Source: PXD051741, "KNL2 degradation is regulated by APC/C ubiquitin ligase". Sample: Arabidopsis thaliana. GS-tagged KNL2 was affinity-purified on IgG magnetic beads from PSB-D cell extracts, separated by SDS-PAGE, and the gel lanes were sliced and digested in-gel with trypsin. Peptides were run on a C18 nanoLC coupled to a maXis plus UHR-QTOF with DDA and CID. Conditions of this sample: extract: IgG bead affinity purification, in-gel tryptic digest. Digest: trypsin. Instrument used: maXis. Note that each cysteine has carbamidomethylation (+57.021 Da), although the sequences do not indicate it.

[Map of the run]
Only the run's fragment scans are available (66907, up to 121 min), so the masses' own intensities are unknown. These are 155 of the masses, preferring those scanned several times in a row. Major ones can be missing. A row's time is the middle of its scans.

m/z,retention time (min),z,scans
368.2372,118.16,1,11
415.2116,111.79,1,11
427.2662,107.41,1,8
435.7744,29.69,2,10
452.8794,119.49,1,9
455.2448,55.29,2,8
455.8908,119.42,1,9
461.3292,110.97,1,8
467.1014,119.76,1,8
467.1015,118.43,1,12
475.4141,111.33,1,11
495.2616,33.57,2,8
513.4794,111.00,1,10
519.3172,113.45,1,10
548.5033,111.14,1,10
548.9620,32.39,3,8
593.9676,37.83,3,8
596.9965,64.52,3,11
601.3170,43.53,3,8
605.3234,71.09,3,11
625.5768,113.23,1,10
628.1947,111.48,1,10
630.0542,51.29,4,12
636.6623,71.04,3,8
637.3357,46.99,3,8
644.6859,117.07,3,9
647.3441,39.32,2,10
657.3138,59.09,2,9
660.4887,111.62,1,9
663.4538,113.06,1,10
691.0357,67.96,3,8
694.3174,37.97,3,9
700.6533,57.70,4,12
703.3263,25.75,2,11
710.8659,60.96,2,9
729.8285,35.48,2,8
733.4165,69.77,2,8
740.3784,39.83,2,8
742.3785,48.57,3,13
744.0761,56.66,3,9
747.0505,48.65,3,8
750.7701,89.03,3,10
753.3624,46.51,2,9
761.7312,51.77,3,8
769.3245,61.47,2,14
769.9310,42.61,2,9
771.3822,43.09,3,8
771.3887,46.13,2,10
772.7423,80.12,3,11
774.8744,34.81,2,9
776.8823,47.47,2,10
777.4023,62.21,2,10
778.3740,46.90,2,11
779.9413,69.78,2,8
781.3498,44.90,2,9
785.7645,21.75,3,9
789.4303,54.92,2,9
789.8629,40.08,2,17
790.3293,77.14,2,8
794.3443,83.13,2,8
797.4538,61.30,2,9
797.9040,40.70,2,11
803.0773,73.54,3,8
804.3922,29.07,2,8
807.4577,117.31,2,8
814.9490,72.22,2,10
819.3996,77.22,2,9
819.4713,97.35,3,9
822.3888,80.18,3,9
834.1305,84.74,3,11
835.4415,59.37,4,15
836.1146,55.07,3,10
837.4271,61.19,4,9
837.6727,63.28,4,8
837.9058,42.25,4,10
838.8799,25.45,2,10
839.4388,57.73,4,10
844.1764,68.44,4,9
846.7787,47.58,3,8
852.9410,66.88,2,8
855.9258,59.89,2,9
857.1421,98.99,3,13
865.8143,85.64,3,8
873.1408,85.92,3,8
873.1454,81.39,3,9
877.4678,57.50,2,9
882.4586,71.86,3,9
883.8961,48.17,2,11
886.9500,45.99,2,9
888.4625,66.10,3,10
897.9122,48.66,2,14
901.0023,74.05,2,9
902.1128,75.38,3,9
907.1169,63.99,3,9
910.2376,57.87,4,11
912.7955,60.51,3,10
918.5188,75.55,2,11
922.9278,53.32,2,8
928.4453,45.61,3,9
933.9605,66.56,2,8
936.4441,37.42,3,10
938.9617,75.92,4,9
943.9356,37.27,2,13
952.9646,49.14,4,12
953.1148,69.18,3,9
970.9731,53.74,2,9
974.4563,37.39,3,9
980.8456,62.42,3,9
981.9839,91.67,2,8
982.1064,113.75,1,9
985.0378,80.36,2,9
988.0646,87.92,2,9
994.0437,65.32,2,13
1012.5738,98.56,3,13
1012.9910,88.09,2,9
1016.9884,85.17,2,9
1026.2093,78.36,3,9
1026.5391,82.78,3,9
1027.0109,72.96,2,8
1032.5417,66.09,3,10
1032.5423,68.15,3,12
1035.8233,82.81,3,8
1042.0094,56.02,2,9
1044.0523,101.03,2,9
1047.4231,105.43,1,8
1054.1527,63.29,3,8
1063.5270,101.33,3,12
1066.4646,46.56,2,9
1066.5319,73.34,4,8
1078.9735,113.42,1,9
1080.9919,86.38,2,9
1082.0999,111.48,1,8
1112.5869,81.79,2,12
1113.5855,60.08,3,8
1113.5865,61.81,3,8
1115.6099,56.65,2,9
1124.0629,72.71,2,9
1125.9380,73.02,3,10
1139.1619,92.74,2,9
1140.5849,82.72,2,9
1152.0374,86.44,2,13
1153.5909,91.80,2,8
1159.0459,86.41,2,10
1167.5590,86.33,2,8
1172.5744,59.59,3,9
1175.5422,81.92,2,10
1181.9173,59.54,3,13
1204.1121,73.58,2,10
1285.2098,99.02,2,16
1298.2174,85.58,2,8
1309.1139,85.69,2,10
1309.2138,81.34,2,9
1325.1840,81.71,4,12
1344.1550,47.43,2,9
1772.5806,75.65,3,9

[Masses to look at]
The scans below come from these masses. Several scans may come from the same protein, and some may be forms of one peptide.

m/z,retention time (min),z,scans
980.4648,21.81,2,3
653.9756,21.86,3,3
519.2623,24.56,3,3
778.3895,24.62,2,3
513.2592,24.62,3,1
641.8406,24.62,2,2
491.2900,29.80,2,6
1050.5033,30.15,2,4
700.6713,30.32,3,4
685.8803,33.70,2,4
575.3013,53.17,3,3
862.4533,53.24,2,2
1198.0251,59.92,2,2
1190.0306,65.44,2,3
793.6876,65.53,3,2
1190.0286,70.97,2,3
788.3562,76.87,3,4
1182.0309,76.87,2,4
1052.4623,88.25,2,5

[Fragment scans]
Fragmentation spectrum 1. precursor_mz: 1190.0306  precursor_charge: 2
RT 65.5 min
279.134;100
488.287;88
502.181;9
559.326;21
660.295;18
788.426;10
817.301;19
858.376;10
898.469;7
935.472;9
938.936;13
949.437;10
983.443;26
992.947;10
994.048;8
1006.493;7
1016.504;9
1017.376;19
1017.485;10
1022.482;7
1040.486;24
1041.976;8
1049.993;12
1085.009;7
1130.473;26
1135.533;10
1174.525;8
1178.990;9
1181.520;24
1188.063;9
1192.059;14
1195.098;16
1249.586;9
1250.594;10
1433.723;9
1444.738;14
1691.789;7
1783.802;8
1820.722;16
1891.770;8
Fragment ions:
488.287 → y4
559.326 → y5 +A
788.426 → y7 +TQ
935.472 → y8 +M[Oxidation]
1006.493 → y9 +A
1135.533 → y10 +E
1249.586 → y11 +N
1433.723 → y13 +AI
1691.789 → y15 +EE
502.181 → b4
817.301 → b6 +WE
1017.376 → b8 +EA
1130.473 → b9 +I
1820.722 → b15
1891.770 → b16 +A
1181.520 → prec-NH3++
1250.594 → y11 isotope
Putative peptide: DQEEWEEAINEAM[Oxidation]TQAPLMK
Reliability: confident
Source protein: T3F20.1 protein (T3F20.1, Q9LPI3)

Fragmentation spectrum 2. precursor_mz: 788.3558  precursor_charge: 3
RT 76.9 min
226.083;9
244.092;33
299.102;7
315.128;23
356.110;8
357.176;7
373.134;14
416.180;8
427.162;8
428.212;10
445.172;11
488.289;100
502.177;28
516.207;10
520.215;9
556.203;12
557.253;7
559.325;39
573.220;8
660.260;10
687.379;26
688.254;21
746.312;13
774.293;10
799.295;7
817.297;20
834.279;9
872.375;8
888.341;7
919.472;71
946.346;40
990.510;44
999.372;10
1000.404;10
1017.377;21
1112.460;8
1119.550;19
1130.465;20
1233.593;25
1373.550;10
Against scan 1, this peptide measures about 16.00 Da lighter. Recurring here: that scan's b4, b6, b8, b9, y4 and y5. Moved by the same mass: scan 1's y8 to 919.472, y9 to 990.510, y10 to 1119.550, y11 to 1233.593.
Fragment ions:
488.289 → y4
559.325 → y5 +A
687.379 → y6 +Q
919.472 → y8 +MT
990.510 → y9 +A
1119.550 → y10 +E
1233.593 → y11 +N
244.092 → b2 +DQ
373.134 → b3 +E
502.177 → b4 +E
688.254 → b5 +W
817.297 → b6 +E
946.346 → b7 +E
1017.377 → b8 +A
1130.465 → b9 +I
1373.550 → b11 +NE
226.083 → b2-H2O
356.110 → b3-NH3
799.295 → b6-H2O
999.372 → b8-H2O
1112.460 → b9-H2O
660.260 → a5
315.128 → internal NEA
357.176 → internal INE
427.162 → internal EEW-H2O
428.212 → internal EAIN
445.172 → internal EEW
516.207 → internal WEEA
Putative peptide: DQEEWEEAINEAMTQAPLMK
Reliability: confident
Source protein: T3F20.1 protein (T3F20.1, Q9LPI3)

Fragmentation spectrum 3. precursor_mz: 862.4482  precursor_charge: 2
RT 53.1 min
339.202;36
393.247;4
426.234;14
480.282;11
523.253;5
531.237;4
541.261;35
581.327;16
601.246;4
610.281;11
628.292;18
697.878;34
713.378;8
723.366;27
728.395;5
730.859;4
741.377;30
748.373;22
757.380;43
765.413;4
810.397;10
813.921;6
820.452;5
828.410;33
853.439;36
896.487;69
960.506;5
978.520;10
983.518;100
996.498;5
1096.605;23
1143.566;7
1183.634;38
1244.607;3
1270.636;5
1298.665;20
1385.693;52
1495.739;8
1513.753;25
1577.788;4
Fragment ions:
393.247 → y3 +FVK
480.282 → y4 +S
581.327 → y5 +T
728.395 → y6 +F
896.487 → y8 +PA
983.518 → y9 +S
1096.605 → y10 +I
1183.634 → y11 +S
1298.665 → y12 +D
1385.693 → y13 +S
1513.753 → y14 +Q
757.380 → y14++
813.921 → y15++ +I
339.202 → b3 +PIQ
426.234 → b4 +S
541.261 → b5 +D
628.292 → b6 +S
741.377 → b7 +I
828.410 → b8 +S
996.498 → b10 +PA
1143.566 → b11 +F
1244.607 → b12 +T
1577.788 → b15 +SFV
1495.739 → y14-H2O
748.373 → y14-H2O++
523.253 → b5-H2O
610.281 → b6-H2O
723.366 → b7-H2O
810.397 → b8-H2O
713.378 → a7
853.439 → prec-H2O++
Putative peptide: PIQSDSISPAFTSFVK
Reliability: confident
Source protein: T3F20.1 protein (T3F20.1, Q9LPI3)

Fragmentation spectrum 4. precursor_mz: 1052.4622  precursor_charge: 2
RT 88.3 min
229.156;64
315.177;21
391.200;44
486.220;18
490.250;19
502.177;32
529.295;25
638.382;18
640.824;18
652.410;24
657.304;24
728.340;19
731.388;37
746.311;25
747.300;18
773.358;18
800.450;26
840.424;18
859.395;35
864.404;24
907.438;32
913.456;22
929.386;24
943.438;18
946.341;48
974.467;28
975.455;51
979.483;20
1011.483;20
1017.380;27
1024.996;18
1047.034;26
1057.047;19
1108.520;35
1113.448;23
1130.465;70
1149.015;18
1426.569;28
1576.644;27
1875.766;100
Relative to scan 2, this peptide measures about 259.14 Da lighter. Recurring here: scan 2's b4, b7, b8 and b9. Moved by the same mass: scan 2's y4 to 229.156 (y2 here), y9 to 731.388 (y7 here), y11 to 974.467 (y9 here).
Fragment ions:
229.156 → y2 +PL
529.295 → y5 +TQA
731.388 → y7 +AM
974.467 → y9 +NE
502.177 → b4
946.341 → b7 +WEE
1017.380 → b8 +A
1130.465 → b9 +I
1875.766 → b16
1113.448 → b9-NH3
1426.569 → b12-H2O
Putative peptide: DQEEWEEAINEAMTQAPL
Reliability: probable
Source protein: T3F20.1 protein (T3F20.1, Q9LPI3)

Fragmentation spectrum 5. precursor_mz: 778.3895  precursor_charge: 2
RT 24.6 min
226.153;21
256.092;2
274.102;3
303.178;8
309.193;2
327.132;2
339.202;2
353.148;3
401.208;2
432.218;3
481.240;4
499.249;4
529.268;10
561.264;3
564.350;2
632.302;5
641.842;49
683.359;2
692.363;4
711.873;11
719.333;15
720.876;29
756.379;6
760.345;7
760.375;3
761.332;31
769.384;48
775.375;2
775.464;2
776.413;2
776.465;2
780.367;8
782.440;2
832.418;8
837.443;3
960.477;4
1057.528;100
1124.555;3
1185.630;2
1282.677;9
Fragment ions:
303.178 → y3 +AGR
432.218 → y4 +E
561.264 → y5 +E
632.302 → y6 +A
719.333 → y7 +S
832.418 → y8 +L
960.477 → y9 +Q
1057.528 → y10 +P
529.268 → y10++
1185.630 → y11 +K
1282.677 → y12 +P
641.842 → y12++
692.363 → y13++ +T
720.876 → y14++ +G
274.102 → b3 +DGT
499.249 → b5 +PK
837.443 → b8 +PQL
1124.555 → b11 +SAE
683.359 → y13-H2O++
711.873 → y14-H2O++
256.092 → b3-H2O
353.148 → b4-H2O
481.240 → b5-H2O
769.384 → prec-H2O++
226.153 → internal PK
339.202 → internal PQL
564.350 → internal PKPQL
Putative peptide: DGTPKPQLSAEEAGR
Reliability: confident
Source protein: T3F20.1 protein (T3F20.1, Q9LPI3)

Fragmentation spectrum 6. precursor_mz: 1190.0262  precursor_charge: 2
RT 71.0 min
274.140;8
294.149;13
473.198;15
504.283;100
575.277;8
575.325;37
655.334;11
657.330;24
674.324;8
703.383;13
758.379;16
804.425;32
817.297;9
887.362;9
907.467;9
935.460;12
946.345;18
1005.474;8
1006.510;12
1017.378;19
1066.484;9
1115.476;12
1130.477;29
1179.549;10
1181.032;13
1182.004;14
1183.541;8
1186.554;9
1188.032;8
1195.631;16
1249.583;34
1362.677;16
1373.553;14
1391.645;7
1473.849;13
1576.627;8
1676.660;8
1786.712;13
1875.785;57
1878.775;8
Same precursor as scan 1, but 6 min later. A modification may sit on another residue here, which would move the fragments between the two sites. The peaks in common include that scan's b6, b8, b9, y8, y9 and y11.
Fragment ions:
294.149 → y2 +M[Oxidation]K
504.283 → y4 +PL
575.325 → y5 +A
703.383 → y6 +Q
804.425 → y7 +T
935.460 → y8 +M
1006.510 → y9 +A
1249.583 → y11 +NE
1362.677 → y12 +I
817.297 → b6
946.345 → b7 +E
1017.378 → b8 +A
1130.477 → b9 +I
1373.553 → b11 +NE
1676.660 → b14 +AMT
1875.785 → b16 +QA
1786.712 → b15-H2O
1181.032 → prec-H2O++
Putative peptide: DQEEWEEAINEAMTQAPLM[Oxidation]K
Reliability: confident
Source protein: T3F20.1 protein (T3F20.1, Q9LPI3)

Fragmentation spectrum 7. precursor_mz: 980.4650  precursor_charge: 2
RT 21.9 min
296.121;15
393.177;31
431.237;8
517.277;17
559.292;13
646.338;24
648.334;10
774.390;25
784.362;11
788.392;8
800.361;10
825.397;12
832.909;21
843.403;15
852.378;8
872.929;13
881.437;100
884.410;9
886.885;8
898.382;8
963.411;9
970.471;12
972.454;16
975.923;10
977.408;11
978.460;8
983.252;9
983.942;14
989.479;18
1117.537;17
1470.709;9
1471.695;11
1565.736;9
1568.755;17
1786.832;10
Fragment ions:
431.237 → y3 +QQR
559.292 → y4 +Q
774.390 → y6 +QS
989.479 → y8 +QS
1117.537 → y9 +Q
1470.709 → y12 +PQQ
832.909 → y14++ +PP
881.437 → y15++ +P
393.177 → b4
843.403 → b8
972.454 → y8-NH3
872.929 → y15-NH3++
825.397 → b8-H2O
517.277 → internal PPPPQ
Putative peptide: [Gln->pyro-Glu]-QSPPPPQQQQSQSQQQR
Reliability: confident
Source protein: T3F20.1 protein (T3F20.1, Q9LPI3)

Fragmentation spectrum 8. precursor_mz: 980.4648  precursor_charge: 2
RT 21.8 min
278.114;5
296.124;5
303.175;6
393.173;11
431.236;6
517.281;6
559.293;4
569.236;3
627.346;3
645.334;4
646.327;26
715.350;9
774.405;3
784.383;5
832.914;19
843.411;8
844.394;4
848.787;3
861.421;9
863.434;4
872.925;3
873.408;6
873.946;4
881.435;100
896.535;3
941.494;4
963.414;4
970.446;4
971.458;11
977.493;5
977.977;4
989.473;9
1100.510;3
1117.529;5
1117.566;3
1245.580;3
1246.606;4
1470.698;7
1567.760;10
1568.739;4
The same precursor as scan 7 and at about the same time. Shared peaks include that scan's b8, y3, y4, y8, y9, y12, y14++ and y15++.
Fragment ions:
303.175 → y2 +QR
431.236 → y3 +Q
559.293 → y4 +Q
646.327 → y5 +S
861.421 → y7 +SQ
989.473 → y8 +Q
1117.529 → y9 +Q
1245.580 → y10 +Q
1470.698 → y12 +PQ
1567.760 → y13 +P
784.383 → y13++
832.914 → y14++ +P
881.435 → y15++ +P
296.124 → b3 +[Gln->pyro-Glu]-QSP
393.173 → b4 +P
715.350 → b7 +PPQ
843.411 → b8 +Q
971.458 → b9 +Q
844.394 → y7-NH3
1100.510 → y9-NH3
872.925 → y15-NH3++
278.114 → b3-H2O
645.334 → internal PPPPQQ
Putative peptide: [Gln->pyro-Glu]-QSPPPPQQQQSQSQQQR
Reliability: confident
Source protein: T3F20.1 protein (T3F20.1, Q9LPI3)

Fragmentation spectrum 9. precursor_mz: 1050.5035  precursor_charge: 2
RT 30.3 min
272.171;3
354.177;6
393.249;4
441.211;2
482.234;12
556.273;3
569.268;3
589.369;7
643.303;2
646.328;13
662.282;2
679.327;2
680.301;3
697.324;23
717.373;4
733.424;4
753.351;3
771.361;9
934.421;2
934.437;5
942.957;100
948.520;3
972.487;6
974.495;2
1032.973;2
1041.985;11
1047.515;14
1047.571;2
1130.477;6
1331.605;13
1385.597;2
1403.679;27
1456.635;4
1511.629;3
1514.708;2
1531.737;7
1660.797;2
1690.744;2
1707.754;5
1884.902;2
Fragment ions:
393.249 → y3 +FVK
589.369 → y5 +PV
733.424 → y7 +GS
948.520 → y9 +SQ
1403.679 → y13
1531.737 → y14 +Q
1884.902 → y17 +PQQ
942.957 → y17++
441.211 → b4
569.268 → b5 +Q
697.324 → b6 +Q
1511.629 → b14
1707.754 → b16 +PV
1514.708 → y14-NH3
934.437 → y17-NH3++
680.301 → b6-NH3
1690.744 → b16-NH3
1041.985 → prec-NH3++
354.177 → internal QPQ
482.234 → internal QPQQ
Putative peptide: SQPQQQPNDESQGSPVFVK
Reliability: probable
Source protein: T3F20.1 protein (T3F20.1, Q9LPI3)

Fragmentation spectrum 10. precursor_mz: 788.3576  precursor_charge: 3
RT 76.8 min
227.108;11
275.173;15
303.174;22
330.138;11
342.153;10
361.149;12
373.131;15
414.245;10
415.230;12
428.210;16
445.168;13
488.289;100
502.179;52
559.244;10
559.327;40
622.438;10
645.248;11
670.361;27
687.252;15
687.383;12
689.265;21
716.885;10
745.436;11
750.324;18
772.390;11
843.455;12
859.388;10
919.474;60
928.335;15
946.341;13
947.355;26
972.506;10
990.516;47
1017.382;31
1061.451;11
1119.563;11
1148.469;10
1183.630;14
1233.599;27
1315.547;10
The same precursor as scan 2 and at about the same time. Shared peaks include that scan's b8, y4, y5, y6, y8, y9, y10 and y11.
Fragment ions:
488.289 → y4
559.327 → y5 +A
687.383 → y6 +Q
919.474 → y8 +MT
990.516 → y9 +A
1119.563 → y10 +E
1233.599 → y11 +N
373.131 → b3 +DQE
502.179 → b4 +E
946.341 → b7 +WEE
1017.382 → b8 +A
670.361 → y6-NH3
972.506 → y9-H2O
928.335 → b7-H2O
445.168 → internal EEW
Putative peptide: DQEEWEEAINEAMTQAPLMK
Reliability: confident
Source protein: T3F20.1 protein (T3F20.1, Q9LPI3)

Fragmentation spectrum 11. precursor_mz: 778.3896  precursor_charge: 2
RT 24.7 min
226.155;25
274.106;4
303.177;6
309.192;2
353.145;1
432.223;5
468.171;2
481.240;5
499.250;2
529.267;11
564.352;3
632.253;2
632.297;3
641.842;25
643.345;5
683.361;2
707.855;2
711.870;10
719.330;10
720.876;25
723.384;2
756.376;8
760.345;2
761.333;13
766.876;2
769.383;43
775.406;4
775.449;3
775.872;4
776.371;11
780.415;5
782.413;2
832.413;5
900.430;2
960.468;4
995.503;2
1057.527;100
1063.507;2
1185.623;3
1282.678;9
The same precursor as scan 5 and at about the same time. Recurring here: that scan's y8, y9, y10, y10++, y11, y12, y12++ and y14++.
Fragment ions:
303.177 → y3 +AGR
432.223 → y4 +E
632.297 → y6 +AE
719.330 → y7 +S
832.413 → y8 +L
960.468 → y9 +Q
1057.527 → y10 +P
529.267 → y10++
1185.623 → y11 +K
1282.678 → y12 +P
641.842 → y12++
720.876 → y14++ +GT
274.106 → b3 +DGT
499.250 → b5 +PK
995.503 → b10
683.361 → y13-H2O++
711.870 → y14-H2O++
353.145 → b4-H2O
481.240 → b5-H2O
769.383 → prec-H2O++
226.155 → internal PK
564.352 → internal PKPQL
Putative peptide: DGTPKPQLSAEEAGR
Reliability: confident
Source protein: T3F20.1 protein (T3F20.1, Q9LPI3)

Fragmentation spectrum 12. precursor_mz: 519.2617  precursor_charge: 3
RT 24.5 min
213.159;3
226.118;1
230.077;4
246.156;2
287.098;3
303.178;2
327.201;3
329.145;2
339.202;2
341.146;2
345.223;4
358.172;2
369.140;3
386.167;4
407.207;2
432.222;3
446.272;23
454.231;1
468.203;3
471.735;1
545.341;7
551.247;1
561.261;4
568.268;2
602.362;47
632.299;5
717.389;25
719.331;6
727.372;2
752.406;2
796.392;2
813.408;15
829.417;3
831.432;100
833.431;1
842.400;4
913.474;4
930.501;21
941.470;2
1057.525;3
The same neutral mass as scan 5, at another charge and at about the same time. Recurring here: scan 5's y3, y4, y5, y6, y7 and y10.
Fragment ions:
303.178 → y3 +AGR
432.222 → y4 +E
561.261 → y5 +E
632.299 → y6 +A
719.331 → y7 +S
1057.525 → y10 +PQL
471.735 → y9-H2O++
454.231 → b9-NH3++
Putative peptide: DGTPKPQLSAEEAGR
Reliability: probable
Source protein: T3F20.1 protein (T3F20.1, Q9LPI3)

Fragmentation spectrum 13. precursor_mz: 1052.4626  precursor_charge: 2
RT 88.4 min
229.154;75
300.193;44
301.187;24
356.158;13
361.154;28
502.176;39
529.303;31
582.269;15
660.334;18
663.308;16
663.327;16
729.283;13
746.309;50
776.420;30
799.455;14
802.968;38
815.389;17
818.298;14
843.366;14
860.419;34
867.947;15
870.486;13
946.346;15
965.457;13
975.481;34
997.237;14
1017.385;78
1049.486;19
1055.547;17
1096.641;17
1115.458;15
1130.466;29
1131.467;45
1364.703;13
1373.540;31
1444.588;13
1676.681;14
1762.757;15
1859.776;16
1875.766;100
Same precursor as scan 4 and at about the same time. Recurring here: scan 4's b4, b7, b8, b9, b16, y2 and y5.
Fragment ions:
229.154 → y2 +PL
300.193 → y3 +A
529.303 → y5 +TQ
660.334 → y6 +M
860.419 → y8 +EA
502.176 → b4
946.346 → b7 +WEE
1017.385 → b8 +A
1130.466 → b9 +I
1373.540 → b11 +NE
1444.588 → b12 +A
1676.681 → b14 +MT
1875.766 → b16 +QA
361.154 → internal MTQ
Putative peptide: DQEEWEEAINEAMTQAPL
Reliability: confident
Source protein: T3F20.1 protein (T3F20.1, Q9LPI3)

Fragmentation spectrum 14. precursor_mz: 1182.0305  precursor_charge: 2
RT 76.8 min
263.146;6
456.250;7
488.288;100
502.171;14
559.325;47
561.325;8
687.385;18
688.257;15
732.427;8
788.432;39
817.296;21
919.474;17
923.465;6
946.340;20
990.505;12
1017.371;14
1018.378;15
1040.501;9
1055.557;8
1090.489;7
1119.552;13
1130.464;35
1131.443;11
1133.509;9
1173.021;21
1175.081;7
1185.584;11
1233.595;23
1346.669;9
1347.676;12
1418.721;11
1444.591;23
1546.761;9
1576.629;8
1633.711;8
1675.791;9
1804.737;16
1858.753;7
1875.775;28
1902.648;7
Same neutral mass as scan 2, in a different charge state and at about the same time. The peaks in common include scan 2's b9, y4, y5, y6, y8, y9, y10 and y11.
Fragment ions:
488.288 → y4
559.325 → y5 +A
687.385 → y6 +Q
788.432 → y7 +T
919.474 → y8 +M
990.505 → y9 +A
1119.552 → y10 +E
1233.595 → y11 +N
1346.669 → y12 +I
1546.761 → y14 +EA
1675.791 → y15 +E
502.171 → b4
688.257 → b5 +W
817.296 → b6 +E
946.340 → b7 +E
1017.371 → b8 +A
1130.464 → b9 +I
1444.591 → b12 +NEA
1804.737 → b15 +MTQ
1875.775 → b16 +A
1858.753 → b16-NH3
1173.021 → prec-H2O++
1018.378 → b8 isotope
1347.676 → y12 isotope
Putative peptide: DQEEWEEAINEAMTQAPLMK
Reliability: confident
Source protein: T3F20.1 protein (T3F20.1, Q9LPI3)

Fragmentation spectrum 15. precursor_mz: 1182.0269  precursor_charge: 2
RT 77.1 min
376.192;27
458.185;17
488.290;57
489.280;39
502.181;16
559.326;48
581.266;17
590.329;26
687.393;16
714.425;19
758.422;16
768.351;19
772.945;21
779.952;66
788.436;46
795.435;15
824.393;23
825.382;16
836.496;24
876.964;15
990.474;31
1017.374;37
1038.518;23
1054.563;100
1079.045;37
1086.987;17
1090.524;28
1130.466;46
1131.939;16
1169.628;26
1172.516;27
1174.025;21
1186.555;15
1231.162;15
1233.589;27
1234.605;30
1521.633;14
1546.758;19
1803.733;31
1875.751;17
Same neutral mass as scan 2, at another charge and at about the same time. The peaks in common include that scan's b4, b8, b9, y4, y5, y6 and y11.
Fragment ions:
488.290 → y4
559.326 → y5 +A
687.393 → y6 +Q
788.436 → y7 +T
1233.589 → y11
1546.758 → y14 +EAI
502.181 → b4
1017.374 → b8
1130.466 → b9 +I
1875.751 → b16
Putative peptide: DQEEWEEAINEAMTQAPLMK
Reliability: probable
Source protein: T3F20.1 protein (T3F20.1, Q9LPI3)

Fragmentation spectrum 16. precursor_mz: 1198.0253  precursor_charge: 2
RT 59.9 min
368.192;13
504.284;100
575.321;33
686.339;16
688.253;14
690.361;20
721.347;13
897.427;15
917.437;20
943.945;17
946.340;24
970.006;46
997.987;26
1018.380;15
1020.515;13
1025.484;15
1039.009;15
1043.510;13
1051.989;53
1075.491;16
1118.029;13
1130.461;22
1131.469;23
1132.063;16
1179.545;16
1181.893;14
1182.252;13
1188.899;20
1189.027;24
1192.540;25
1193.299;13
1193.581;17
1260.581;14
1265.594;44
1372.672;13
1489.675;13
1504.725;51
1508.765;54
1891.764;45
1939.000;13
Relative to scan 1, this peptide measures about 15.99 Da heavier. The peaks in common include scan 1's b9 and b16. Shifted by that mass: that scan's y4 to 504.284, y5 to 575.321, y11 to 1265.594.
Fragment ions:
504.284 → y4
575.321 → y5 +A
1265.594 → y11
688.253 → b5
946.340 → b7 +EE
1130.461 → b9 +AI
1891.764 → b16
1189.027 → prec-H2O++
1131.469 → b9 isotope
Putative peptide: DQEEWEEAINEAM[Oxidation]TQAPLM[Oxidation]K
Reliability: probable
Source protein: T3F20.1 protein (T3F20.1, Q9LPI3)

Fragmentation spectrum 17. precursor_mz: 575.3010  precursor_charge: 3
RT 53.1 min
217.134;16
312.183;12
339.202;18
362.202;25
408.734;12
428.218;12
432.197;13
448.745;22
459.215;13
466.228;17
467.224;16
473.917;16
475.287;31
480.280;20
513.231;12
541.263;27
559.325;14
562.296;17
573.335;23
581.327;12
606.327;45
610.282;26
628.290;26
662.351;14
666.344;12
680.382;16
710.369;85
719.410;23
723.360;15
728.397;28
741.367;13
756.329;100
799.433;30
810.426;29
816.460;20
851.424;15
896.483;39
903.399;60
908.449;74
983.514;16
The same neutral mass as scan 3, in a different charge state and at about the same time. Recurring here: that scan's b5, b6, b7, y4, y5, y6, y8 and y9.
Fragment ions:
480.280 → y4
581.327 → y5 +T
728.397 → y6 +F
799.433 → y7 +A
896.483 → y8 +P
448.745 → y8++
983.514 → y9 +S
339.202 → b3 +PIQ
541.263 → b5 +SD
628.290 → b6 +S
741.367 → b7 +I
610.282 → b6-H2O
723.360 → b7-H2O
Putative peptide: PIQSDSISPAFTSFVK
Reliability: confident
Source protein: T3F20.1 protein (T3F20.1, Q9LPI3)

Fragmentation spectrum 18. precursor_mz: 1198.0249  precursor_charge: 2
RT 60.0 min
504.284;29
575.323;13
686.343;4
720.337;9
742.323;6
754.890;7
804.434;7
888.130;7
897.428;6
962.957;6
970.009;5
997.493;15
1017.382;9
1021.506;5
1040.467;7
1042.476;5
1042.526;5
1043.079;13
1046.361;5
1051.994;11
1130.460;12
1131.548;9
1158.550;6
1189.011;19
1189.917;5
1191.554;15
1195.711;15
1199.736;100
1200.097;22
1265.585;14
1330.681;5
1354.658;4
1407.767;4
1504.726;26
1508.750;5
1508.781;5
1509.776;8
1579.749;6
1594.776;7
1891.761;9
The same precursor as scan 16 and at about the same time. Recurring here: that scan's b9, b16, y4, y5 and y11.
Fragment ions:
504.284 → y4
575.323 → y5 +A
804.434 → y7 +TQ
1265.585 → y11
1017.382 → b8
1130.460 → b9 +I
1891.761 → b16
686.343 → y6-NH3
1189.011 → prec-H2O++
Putative peptide: DQEEWEEAINEAM[Oxidation]TQAPLM[Oxidation]K
Reliability: probable
Source protein: T3F20.1 protein (T3F20.1, Q9LPI3)

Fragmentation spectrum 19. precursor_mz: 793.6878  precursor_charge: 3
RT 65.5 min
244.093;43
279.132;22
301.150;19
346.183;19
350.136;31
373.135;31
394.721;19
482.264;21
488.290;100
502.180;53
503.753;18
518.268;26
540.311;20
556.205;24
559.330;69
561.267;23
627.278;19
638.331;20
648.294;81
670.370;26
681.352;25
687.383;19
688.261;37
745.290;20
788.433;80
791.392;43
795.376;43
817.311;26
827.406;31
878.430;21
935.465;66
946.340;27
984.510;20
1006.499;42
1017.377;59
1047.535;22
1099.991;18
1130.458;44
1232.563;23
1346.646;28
Same neutral mass as scan 6, in a different charge state, but 6 min earlier. A modification may sit on another residue here, which would move the fragments between the two sites. Shared peaks include that scan's b6, b7, b8, b9, y8 and y9.
Fragment ions:
488.290 → y4
559.330 → y5 +A
687.383 → y6 +Q
788.433 → y7 +T
394.721 → y7++
935.465 → y8 +M[Oxidation]
1006.499 → y9 +A
503.753 → y9++
244.093 → b2 +DQ
373.135 → b3 +E
502.180 → b4 +E
688.261 → b5 +W
817.311 → b6 +E
946.340 → b7 +E
1017.377 → b8 +A
1130.458 → b9 +I
670.370 → y6-NH3
1232.563 → y11-NH3
301.150 → internal TQA
Putative peptide: DQEEWEEAINEAM[Oxidation]TQAPLMK
Reliability: confident
Source protein: T3F20.1 protein (T3F20.1, Q9LPI3)

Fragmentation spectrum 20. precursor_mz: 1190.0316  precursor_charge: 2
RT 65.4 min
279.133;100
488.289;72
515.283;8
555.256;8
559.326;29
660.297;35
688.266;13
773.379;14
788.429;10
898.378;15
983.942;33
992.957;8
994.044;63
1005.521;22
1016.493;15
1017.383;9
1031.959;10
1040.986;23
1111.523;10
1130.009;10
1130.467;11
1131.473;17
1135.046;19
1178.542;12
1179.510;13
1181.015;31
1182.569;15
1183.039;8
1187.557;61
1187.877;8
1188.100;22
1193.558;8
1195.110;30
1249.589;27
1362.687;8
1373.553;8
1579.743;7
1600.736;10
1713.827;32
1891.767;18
Same precursor as scan 1 and at about the same time. Shared peaks include that scan's b8, b9, b16, y4, y5, y7 and y11.
Fragment ions:
488.289 → y4
559.326 → y5 +A
788.429 → y7 +TQ
1249.589 → y11
1362.687 → y12 +I
688.266 → b5
1017.383 → b8 +EEA
1130.467 → b9 +I
1373.553 → b11 +NE
1891.767 → b16
773.379 → y14-NH3++
1181.015 → prec-H2O++
Putative peptide: DQEEWEEAINEAM[Oxidation]TQAPLMK
Reliability: probable
Source protein: T3F20.1 protein (T3F20.1, Q9LPI3)

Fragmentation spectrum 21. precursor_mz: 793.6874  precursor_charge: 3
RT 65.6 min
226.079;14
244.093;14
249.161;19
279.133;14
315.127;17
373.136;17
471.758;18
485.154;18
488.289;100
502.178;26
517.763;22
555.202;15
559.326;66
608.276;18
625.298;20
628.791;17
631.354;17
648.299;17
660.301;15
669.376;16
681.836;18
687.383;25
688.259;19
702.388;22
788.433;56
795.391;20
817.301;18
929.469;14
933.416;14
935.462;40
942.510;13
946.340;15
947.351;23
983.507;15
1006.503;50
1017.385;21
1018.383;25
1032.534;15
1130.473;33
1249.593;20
The same precursor as scan 19 and at about the same time. Recurring here: that scan's b8, b9, y4, y5, y6, y7, y8 and y9.
Fragment ions:
488.289 → y4
559.326 → y5 +A
687.383 → y6 +Q
788.433 → y7 +T
935.462 → y8 +M[Oxidation]
1006.503 → y9 +A
1249.593 → y11 +NE
625.298 → y11++
681.836 → y12++ +I
244.093 → b2 +DQ
373.136 → b3 +E
502.178 → b4 +E
688.259 → b5 +W
817.301 → b6 +E
946.340 → b7 +E
1017.385 → b8 +A
1130.473 → b9 +I
942.510 → y9-CH4SO
226.079 → b2-H2O
485.154 → b4-NH3
315.127 → internal NEA
1018.383 → b8 isotope
Putative peptide: DQEEWEEAINEAM[Oxidation]TQAPLMK
Reliability: confident
Source protein: T3F20.1 protein (T3F20.1, Q9LPI3)

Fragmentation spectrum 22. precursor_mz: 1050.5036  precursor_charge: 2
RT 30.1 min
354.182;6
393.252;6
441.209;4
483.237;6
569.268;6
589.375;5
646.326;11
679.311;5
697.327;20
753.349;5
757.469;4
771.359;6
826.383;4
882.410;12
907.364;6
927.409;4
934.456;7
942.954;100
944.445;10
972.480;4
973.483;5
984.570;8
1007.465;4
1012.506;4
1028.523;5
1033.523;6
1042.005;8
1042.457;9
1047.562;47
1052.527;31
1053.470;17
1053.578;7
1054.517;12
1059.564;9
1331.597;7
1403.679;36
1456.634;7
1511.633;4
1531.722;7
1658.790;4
The same precursor as scan 9 and at about the same time. Shared peaks include that scan's b4, b5, b6, b14, y3, y5, y13 and y17++.
Fragment ions:
393.252 → y3 +FVK
589.375 → y5 +PV
1403.679 → y13
942.954 → y17++
441.209 → b4
569.268 → b5 +Q
697.327 → b6 +Q
1511.633 → b14
679.311 → b6-H2O
Putative peptide: SQPQQQPNDESQGSPVFVK
Reliability: probable
Source protein: T3F20.1 protein (T3F20.1, Q9LPI3)

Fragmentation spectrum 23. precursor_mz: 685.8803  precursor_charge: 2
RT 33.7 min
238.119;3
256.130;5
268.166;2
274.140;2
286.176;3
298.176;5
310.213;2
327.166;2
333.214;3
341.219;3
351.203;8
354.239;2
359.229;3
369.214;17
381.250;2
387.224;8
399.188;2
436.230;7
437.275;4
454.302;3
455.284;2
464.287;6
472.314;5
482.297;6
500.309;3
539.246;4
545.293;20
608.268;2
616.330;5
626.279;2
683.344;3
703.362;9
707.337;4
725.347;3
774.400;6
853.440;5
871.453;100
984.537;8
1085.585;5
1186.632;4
Fragment ions:
333.214 → y3 +SVK
545.293 → y5 +PD
616.330 → y6 +A
703.362 → y7 +S
774.400 → y8 +A
871.453 → y9 +P
436.230 → y9++
984.537 → y10 +L
1085.585 → y11 +T
1186.632 → y12 +T
286.176 → b3 +IAT
387.224 → b4 +T
500.309 → b5 +L
853.440 → y9-H2O
268.166 → b3-H2O
369.214 → b4-H2O
482.297 → b5-H2O
359.229 → a4
472.314 → a5
238.119 → internal PAS-H2O
256.130 → internal PAS
274.140 → internal ATT
327.166 → internal PASA
399.188 → internal PDSV
539.246 → internal PASAPD
Putative peptide: IATTLPASAPDSVK
Reliability: confident
Source protein: T3F20.1 protein (T3F20.1, Q9LPI3)

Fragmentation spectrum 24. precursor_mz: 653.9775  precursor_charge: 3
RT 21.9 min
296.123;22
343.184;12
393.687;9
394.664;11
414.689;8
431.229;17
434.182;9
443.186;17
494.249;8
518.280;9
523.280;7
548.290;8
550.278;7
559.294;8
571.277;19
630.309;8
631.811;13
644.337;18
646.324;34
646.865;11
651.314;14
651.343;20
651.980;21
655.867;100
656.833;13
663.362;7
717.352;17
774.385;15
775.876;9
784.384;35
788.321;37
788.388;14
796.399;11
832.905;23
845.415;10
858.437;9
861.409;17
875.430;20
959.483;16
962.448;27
The same neutral mass as scan 8, at another charge and at about the same time. Shared peaks include scan 8's b3, y3, y4, y5, y7, y13++ and y14++.
Fragment ions:
431.229 → y3 +QQR
559.294 → y4 +Q
646.324 → y5 +S
774.385 → y6 +Q
861.409 → y7 +S
784.384 → y13++
832.905 → y14++ +P
296.123 → b3 +[Gln->pyro-Glu]-QSP
775.876 → y13-NH3++
Putative peptide: [Gln->pyro-Glu]-QSPPPPQQQQSQSQQQR
Reliability: probable
Source protein: T3F20.1 protein (T3F20.1, Q9LPI3)

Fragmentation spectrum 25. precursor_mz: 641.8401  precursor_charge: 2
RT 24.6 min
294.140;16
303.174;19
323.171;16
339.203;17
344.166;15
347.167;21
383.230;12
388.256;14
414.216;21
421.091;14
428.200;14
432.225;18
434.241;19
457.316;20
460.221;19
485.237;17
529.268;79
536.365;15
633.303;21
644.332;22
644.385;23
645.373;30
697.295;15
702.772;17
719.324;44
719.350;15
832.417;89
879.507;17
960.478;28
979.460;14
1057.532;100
Relative to scan 12, the neutral mass is about 273.10 Da lighter. Recurring here: that scan's y3, y4, y7 and y10.
Fragment ions:
303.174 → y3 +AGR
432.225 → y4 +E
719.324 → y7 +SAE
832.417 → y8 +L
960.478 → y9 +Q
1057.532 → y10 +P
529.268 → y10++
414.216 → y4-H2O
434.241 → b4-NH3
339.203 → internal PQL
Putative peptide: PKPQLSAEEAGR
Reliability: confident
Source protein: T3F20.1 protein (T3F20.1, Q9LPI3)

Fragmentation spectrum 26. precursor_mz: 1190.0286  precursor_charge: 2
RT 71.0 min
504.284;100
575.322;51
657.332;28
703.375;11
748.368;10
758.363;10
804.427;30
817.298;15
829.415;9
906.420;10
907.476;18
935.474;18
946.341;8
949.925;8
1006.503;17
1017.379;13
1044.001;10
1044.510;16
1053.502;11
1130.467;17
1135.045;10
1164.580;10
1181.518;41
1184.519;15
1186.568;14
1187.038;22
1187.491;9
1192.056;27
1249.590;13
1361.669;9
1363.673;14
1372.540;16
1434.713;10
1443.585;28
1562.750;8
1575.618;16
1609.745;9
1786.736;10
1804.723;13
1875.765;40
Same neutral mass as scan 19, at another charge, but 5 min later. A modification may sit on another residue here, which would move the fragments between the two sites. Recurring here: that scan's b6, b7, b8, b9, y8 and y9.
Fragment ions:
504.284 → y4
575.322 → y5 +A
703.375 → y6 +Q
804.427 → y7 +T
935.474 → y8 +M
1006.503 → y9 +A
1249.590 → y11 +NE
1562.750 → y14 +EAI
817.298 → b6
946.341 → b7 +E
1017.379 → b8 +A
1130.467 → b9 +I
1575.618 → b13
1804.723 → b15 +TQ
1875.765 → b16 +A
1181.518 → prec-NH3++
Putative peptide: DQEEWEEAINEAMTQAPLM[Oxidation]K
Reliability: confident
Source protein: T3F20.1 protein (T3F20.1, Q9LPI3)

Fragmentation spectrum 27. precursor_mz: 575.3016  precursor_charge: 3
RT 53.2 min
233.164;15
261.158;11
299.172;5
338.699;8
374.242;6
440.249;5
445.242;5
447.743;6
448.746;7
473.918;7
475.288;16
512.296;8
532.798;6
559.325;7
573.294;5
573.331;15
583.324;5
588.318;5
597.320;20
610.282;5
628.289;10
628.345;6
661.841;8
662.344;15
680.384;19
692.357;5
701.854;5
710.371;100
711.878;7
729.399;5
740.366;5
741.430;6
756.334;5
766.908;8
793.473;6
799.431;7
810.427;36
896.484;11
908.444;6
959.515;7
The same precursor as scan 17 and at about the same time. Shared peaks include scan 17's b6, y7, y8 and y8++.
Fragment ions:
799.431 → y7
896.484 → y8 +P
448.746 → y8++
628.289 → b6
583.324 → y11-H2O++
610.282 → b6-H2O
908.444 → b9-NH3
Putative peptide: PIQSDSISPAFTSFVK
Reliability: possible
Source protein: T3F20.1 protein (T3F20.1, Q9LPI3), if the peptide is right

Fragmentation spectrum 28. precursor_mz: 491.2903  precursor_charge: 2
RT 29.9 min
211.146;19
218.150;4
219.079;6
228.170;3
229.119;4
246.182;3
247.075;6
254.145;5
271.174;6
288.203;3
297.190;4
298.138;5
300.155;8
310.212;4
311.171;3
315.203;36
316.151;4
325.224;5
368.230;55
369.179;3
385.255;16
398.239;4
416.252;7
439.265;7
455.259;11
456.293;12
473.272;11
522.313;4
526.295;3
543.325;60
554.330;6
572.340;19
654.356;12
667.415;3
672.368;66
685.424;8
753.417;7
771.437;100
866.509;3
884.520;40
Fragment ions:
288.203 → y2 +IR
385.255 → y3 +P
456.293 → y4 +A
543.325 → y5 +S
672.368 → y6 +E
771.437 → y7 +V
884.520 → y8 +L
211.146 → b2 +PL
310.212 → b3 +V
271.174 → y2-NH3
368.230 → y3-NH3
439.265 → y4-NH3
654.356 → y6-H2O
866.509 → y8-H2O
229.119 → internal VE
298.138 → internal VES-H2O
316.151 → internal VES
Putative peptide: PLVESAPIR
Reliability: confident
Source protein: T3F20.1 protein (T3F20.1, Q9LPI3)

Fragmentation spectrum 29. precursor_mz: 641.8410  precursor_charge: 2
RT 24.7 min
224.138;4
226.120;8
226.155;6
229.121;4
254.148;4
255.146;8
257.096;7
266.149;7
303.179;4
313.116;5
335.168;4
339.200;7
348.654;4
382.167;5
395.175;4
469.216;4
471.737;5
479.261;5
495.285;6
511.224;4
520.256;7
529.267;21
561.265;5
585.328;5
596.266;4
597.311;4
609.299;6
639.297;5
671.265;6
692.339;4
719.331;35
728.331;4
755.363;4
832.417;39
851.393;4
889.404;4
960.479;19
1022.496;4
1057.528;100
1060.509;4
The same precursor as scan 25 and at about the same time. Recurring here: that scan's y3, y7, y8, y9, y10 and y10++.
Fragment ions:
303.179 → y3 +AGR
561.265 → y5 +EE
719.331 → y7 +SA
832.417 → y8 +L
960.479 → y9 +Q
1057.528 → y10 +P
529.267 → y10++
226.155 → b2 +PK
471.737 → y9-H2O++
520.256 → y10-H2O++
226.120 → internal PQ
Putative peptide: PKPQLSAEEAGR
Reliability: confident
Source protein: T3F20.1 protein (T3F20.1, Q9LPI3)

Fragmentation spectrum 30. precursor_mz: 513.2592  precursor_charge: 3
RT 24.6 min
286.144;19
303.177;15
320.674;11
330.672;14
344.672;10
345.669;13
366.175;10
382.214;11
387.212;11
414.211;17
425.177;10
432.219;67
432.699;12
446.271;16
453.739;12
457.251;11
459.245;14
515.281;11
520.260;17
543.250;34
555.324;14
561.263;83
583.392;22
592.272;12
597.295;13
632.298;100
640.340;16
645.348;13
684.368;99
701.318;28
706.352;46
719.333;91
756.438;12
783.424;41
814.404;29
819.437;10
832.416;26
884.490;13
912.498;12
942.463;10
Fragment ions:
303.177 → y3 +AGR
432.219 → y4 +E
561.263 → y5 +E
632.298 → y6 +A
719.333 → y7 +S
832.416 → y8 +L
706.352 → b7
819.437 → b8 +L
453.739 → b9++ +S
414.211 → y4-H2O
543.250 → y5-H2O
701.318 → y7-H2O
814.404 → y8-H2O
942.463 → y9-H2O
520.260 → y10-H2O++
344.672 → b7-H2O++
Putative peptide: D[Dehydrated]GTPKPQLSAEEAGR
Reliability: unlikely
Other possibilities: DGT[Dehydrated]PKPQLSAEEAGR (unlikely)
Source protein: T3F20.1 protein (T3F20.1, Q9LPI3), if the peptide is right

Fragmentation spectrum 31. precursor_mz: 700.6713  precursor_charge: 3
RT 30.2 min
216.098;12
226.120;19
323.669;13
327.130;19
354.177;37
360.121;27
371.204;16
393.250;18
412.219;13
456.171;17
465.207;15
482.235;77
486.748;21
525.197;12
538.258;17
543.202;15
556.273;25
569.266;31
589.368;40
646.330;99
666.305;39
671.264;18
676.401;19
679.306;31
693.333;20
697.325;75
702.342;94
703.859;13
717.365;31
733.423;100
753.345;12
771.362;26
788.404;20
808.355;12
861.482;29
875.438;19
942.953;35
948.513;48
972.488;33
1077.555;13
Same neutral mass as scan 9, at another charge and at about the same time. Recurring here: scan 9's b5, b6, y3, y5, y7, y9 and y17++.
Fragment ions:
393.250 → y3 +FVK
589.368 → y5 +PV
676.401 → y6 +S
733.423 → y7 +G
861.482 → y8 +Q
948.513 → y9 +S
1077.555 → y10 +E
702.342 → y13++ +PND
942.953 → y17++
216.098 → b2 +SQ
569.266 → b5 +PQQ
697.325 → b6 +Q
693.333 → y13-H2O++
226.120 → internal QP
327.130 → internal PND
354.177 → internal QPQ
456.171 → internal PNDE
482.235 → internal QPQQ
543.202 → internal PNDES
671.264 → internal PNDESQ
Putative peptide: SQPQQQPNDESQGSPVFVK
Reliability: confident
Source protein: T3F20.1 protein (T3F20.1, Q9LPI3)

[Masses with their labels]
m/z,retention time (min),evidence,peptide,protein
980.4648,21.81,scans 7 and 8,[Gln->pyro-Glu]-QSPPPPQQQQSQSQQQR,T3F20.1
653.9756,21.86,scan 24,[Gln->pyro-Glu]-QSPPPPQQQQSQSQQQR,T3F20.1
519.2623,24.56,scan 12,DGTPKPQLSAEEAGR,T3F20.1
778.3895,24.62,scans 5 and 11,DGTPKPQLSAEEAGR,T3F20.1
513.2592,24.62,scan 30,D[Dehydrated]GTPKPQLSAEEAGR (only a guess),"T3F20.1, if the peptide is right"
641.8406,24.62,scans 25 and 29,PKPQLSAEEAGR,T3F20.1
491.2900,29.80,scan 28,PLVESAPIR,T3F20.1
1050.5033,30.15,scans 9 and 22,SQPQQQPNDESQGSPVFVK,T3F20.1
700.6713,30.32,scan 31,SQPQQQPNDESQGSPVFVK,T3F20.1
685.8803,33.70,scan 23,IATTLPASAPDSVK,T3F20.1
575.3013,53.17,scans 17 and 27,PIQSDSISPAFTSFVK,T3F20.1
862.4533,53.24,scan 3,PIQSDSISPAFTSFVK,T3F20.1
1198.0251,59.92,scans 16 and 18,DQEEWEEAINEAM[Oxidation]TQAPLM[Oxidation]K,T3F20.1
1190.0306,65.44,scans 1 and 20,DQEEWEEAINEAM[Oxidation]TQAPLMK,T3F20.1
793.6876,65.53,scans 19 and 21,DQEEWEEAINEAM[Oxidation]TQAPLMK,T3F20.1
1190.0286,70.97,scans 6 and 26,DQEEWEEAINEAMTQAPLM[Oxidation]K,T3F20.1
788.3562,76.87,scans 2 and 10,DQEEWEEAINEAMTQAPLMK,T3F20.1
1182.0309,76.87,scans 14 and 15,DQEEWEEAINEAMTQAPLMK,T3F20.1
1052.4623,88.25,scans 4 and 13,DQEEWEEAINEAMTQAPL,T3F20.1

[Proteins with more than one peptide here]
- Scans 1, 2, 3, 4, 5, 6, 7, 8, 9, 10, 11, 12, 13, 14, 15, 16, 17, 18, 19, 20, 21, 22, 23, 24, 25, 26, 28, 29 and 31: 9 peptides of T3F20.1 protein (T3F20.1, Q9LPI3). These scans cover residues 395-410, 438-454, 464-482, 528-536, 567-581, 736-755 and 779-792 of its 829 residues. Scans 27 and 30 may belong here too.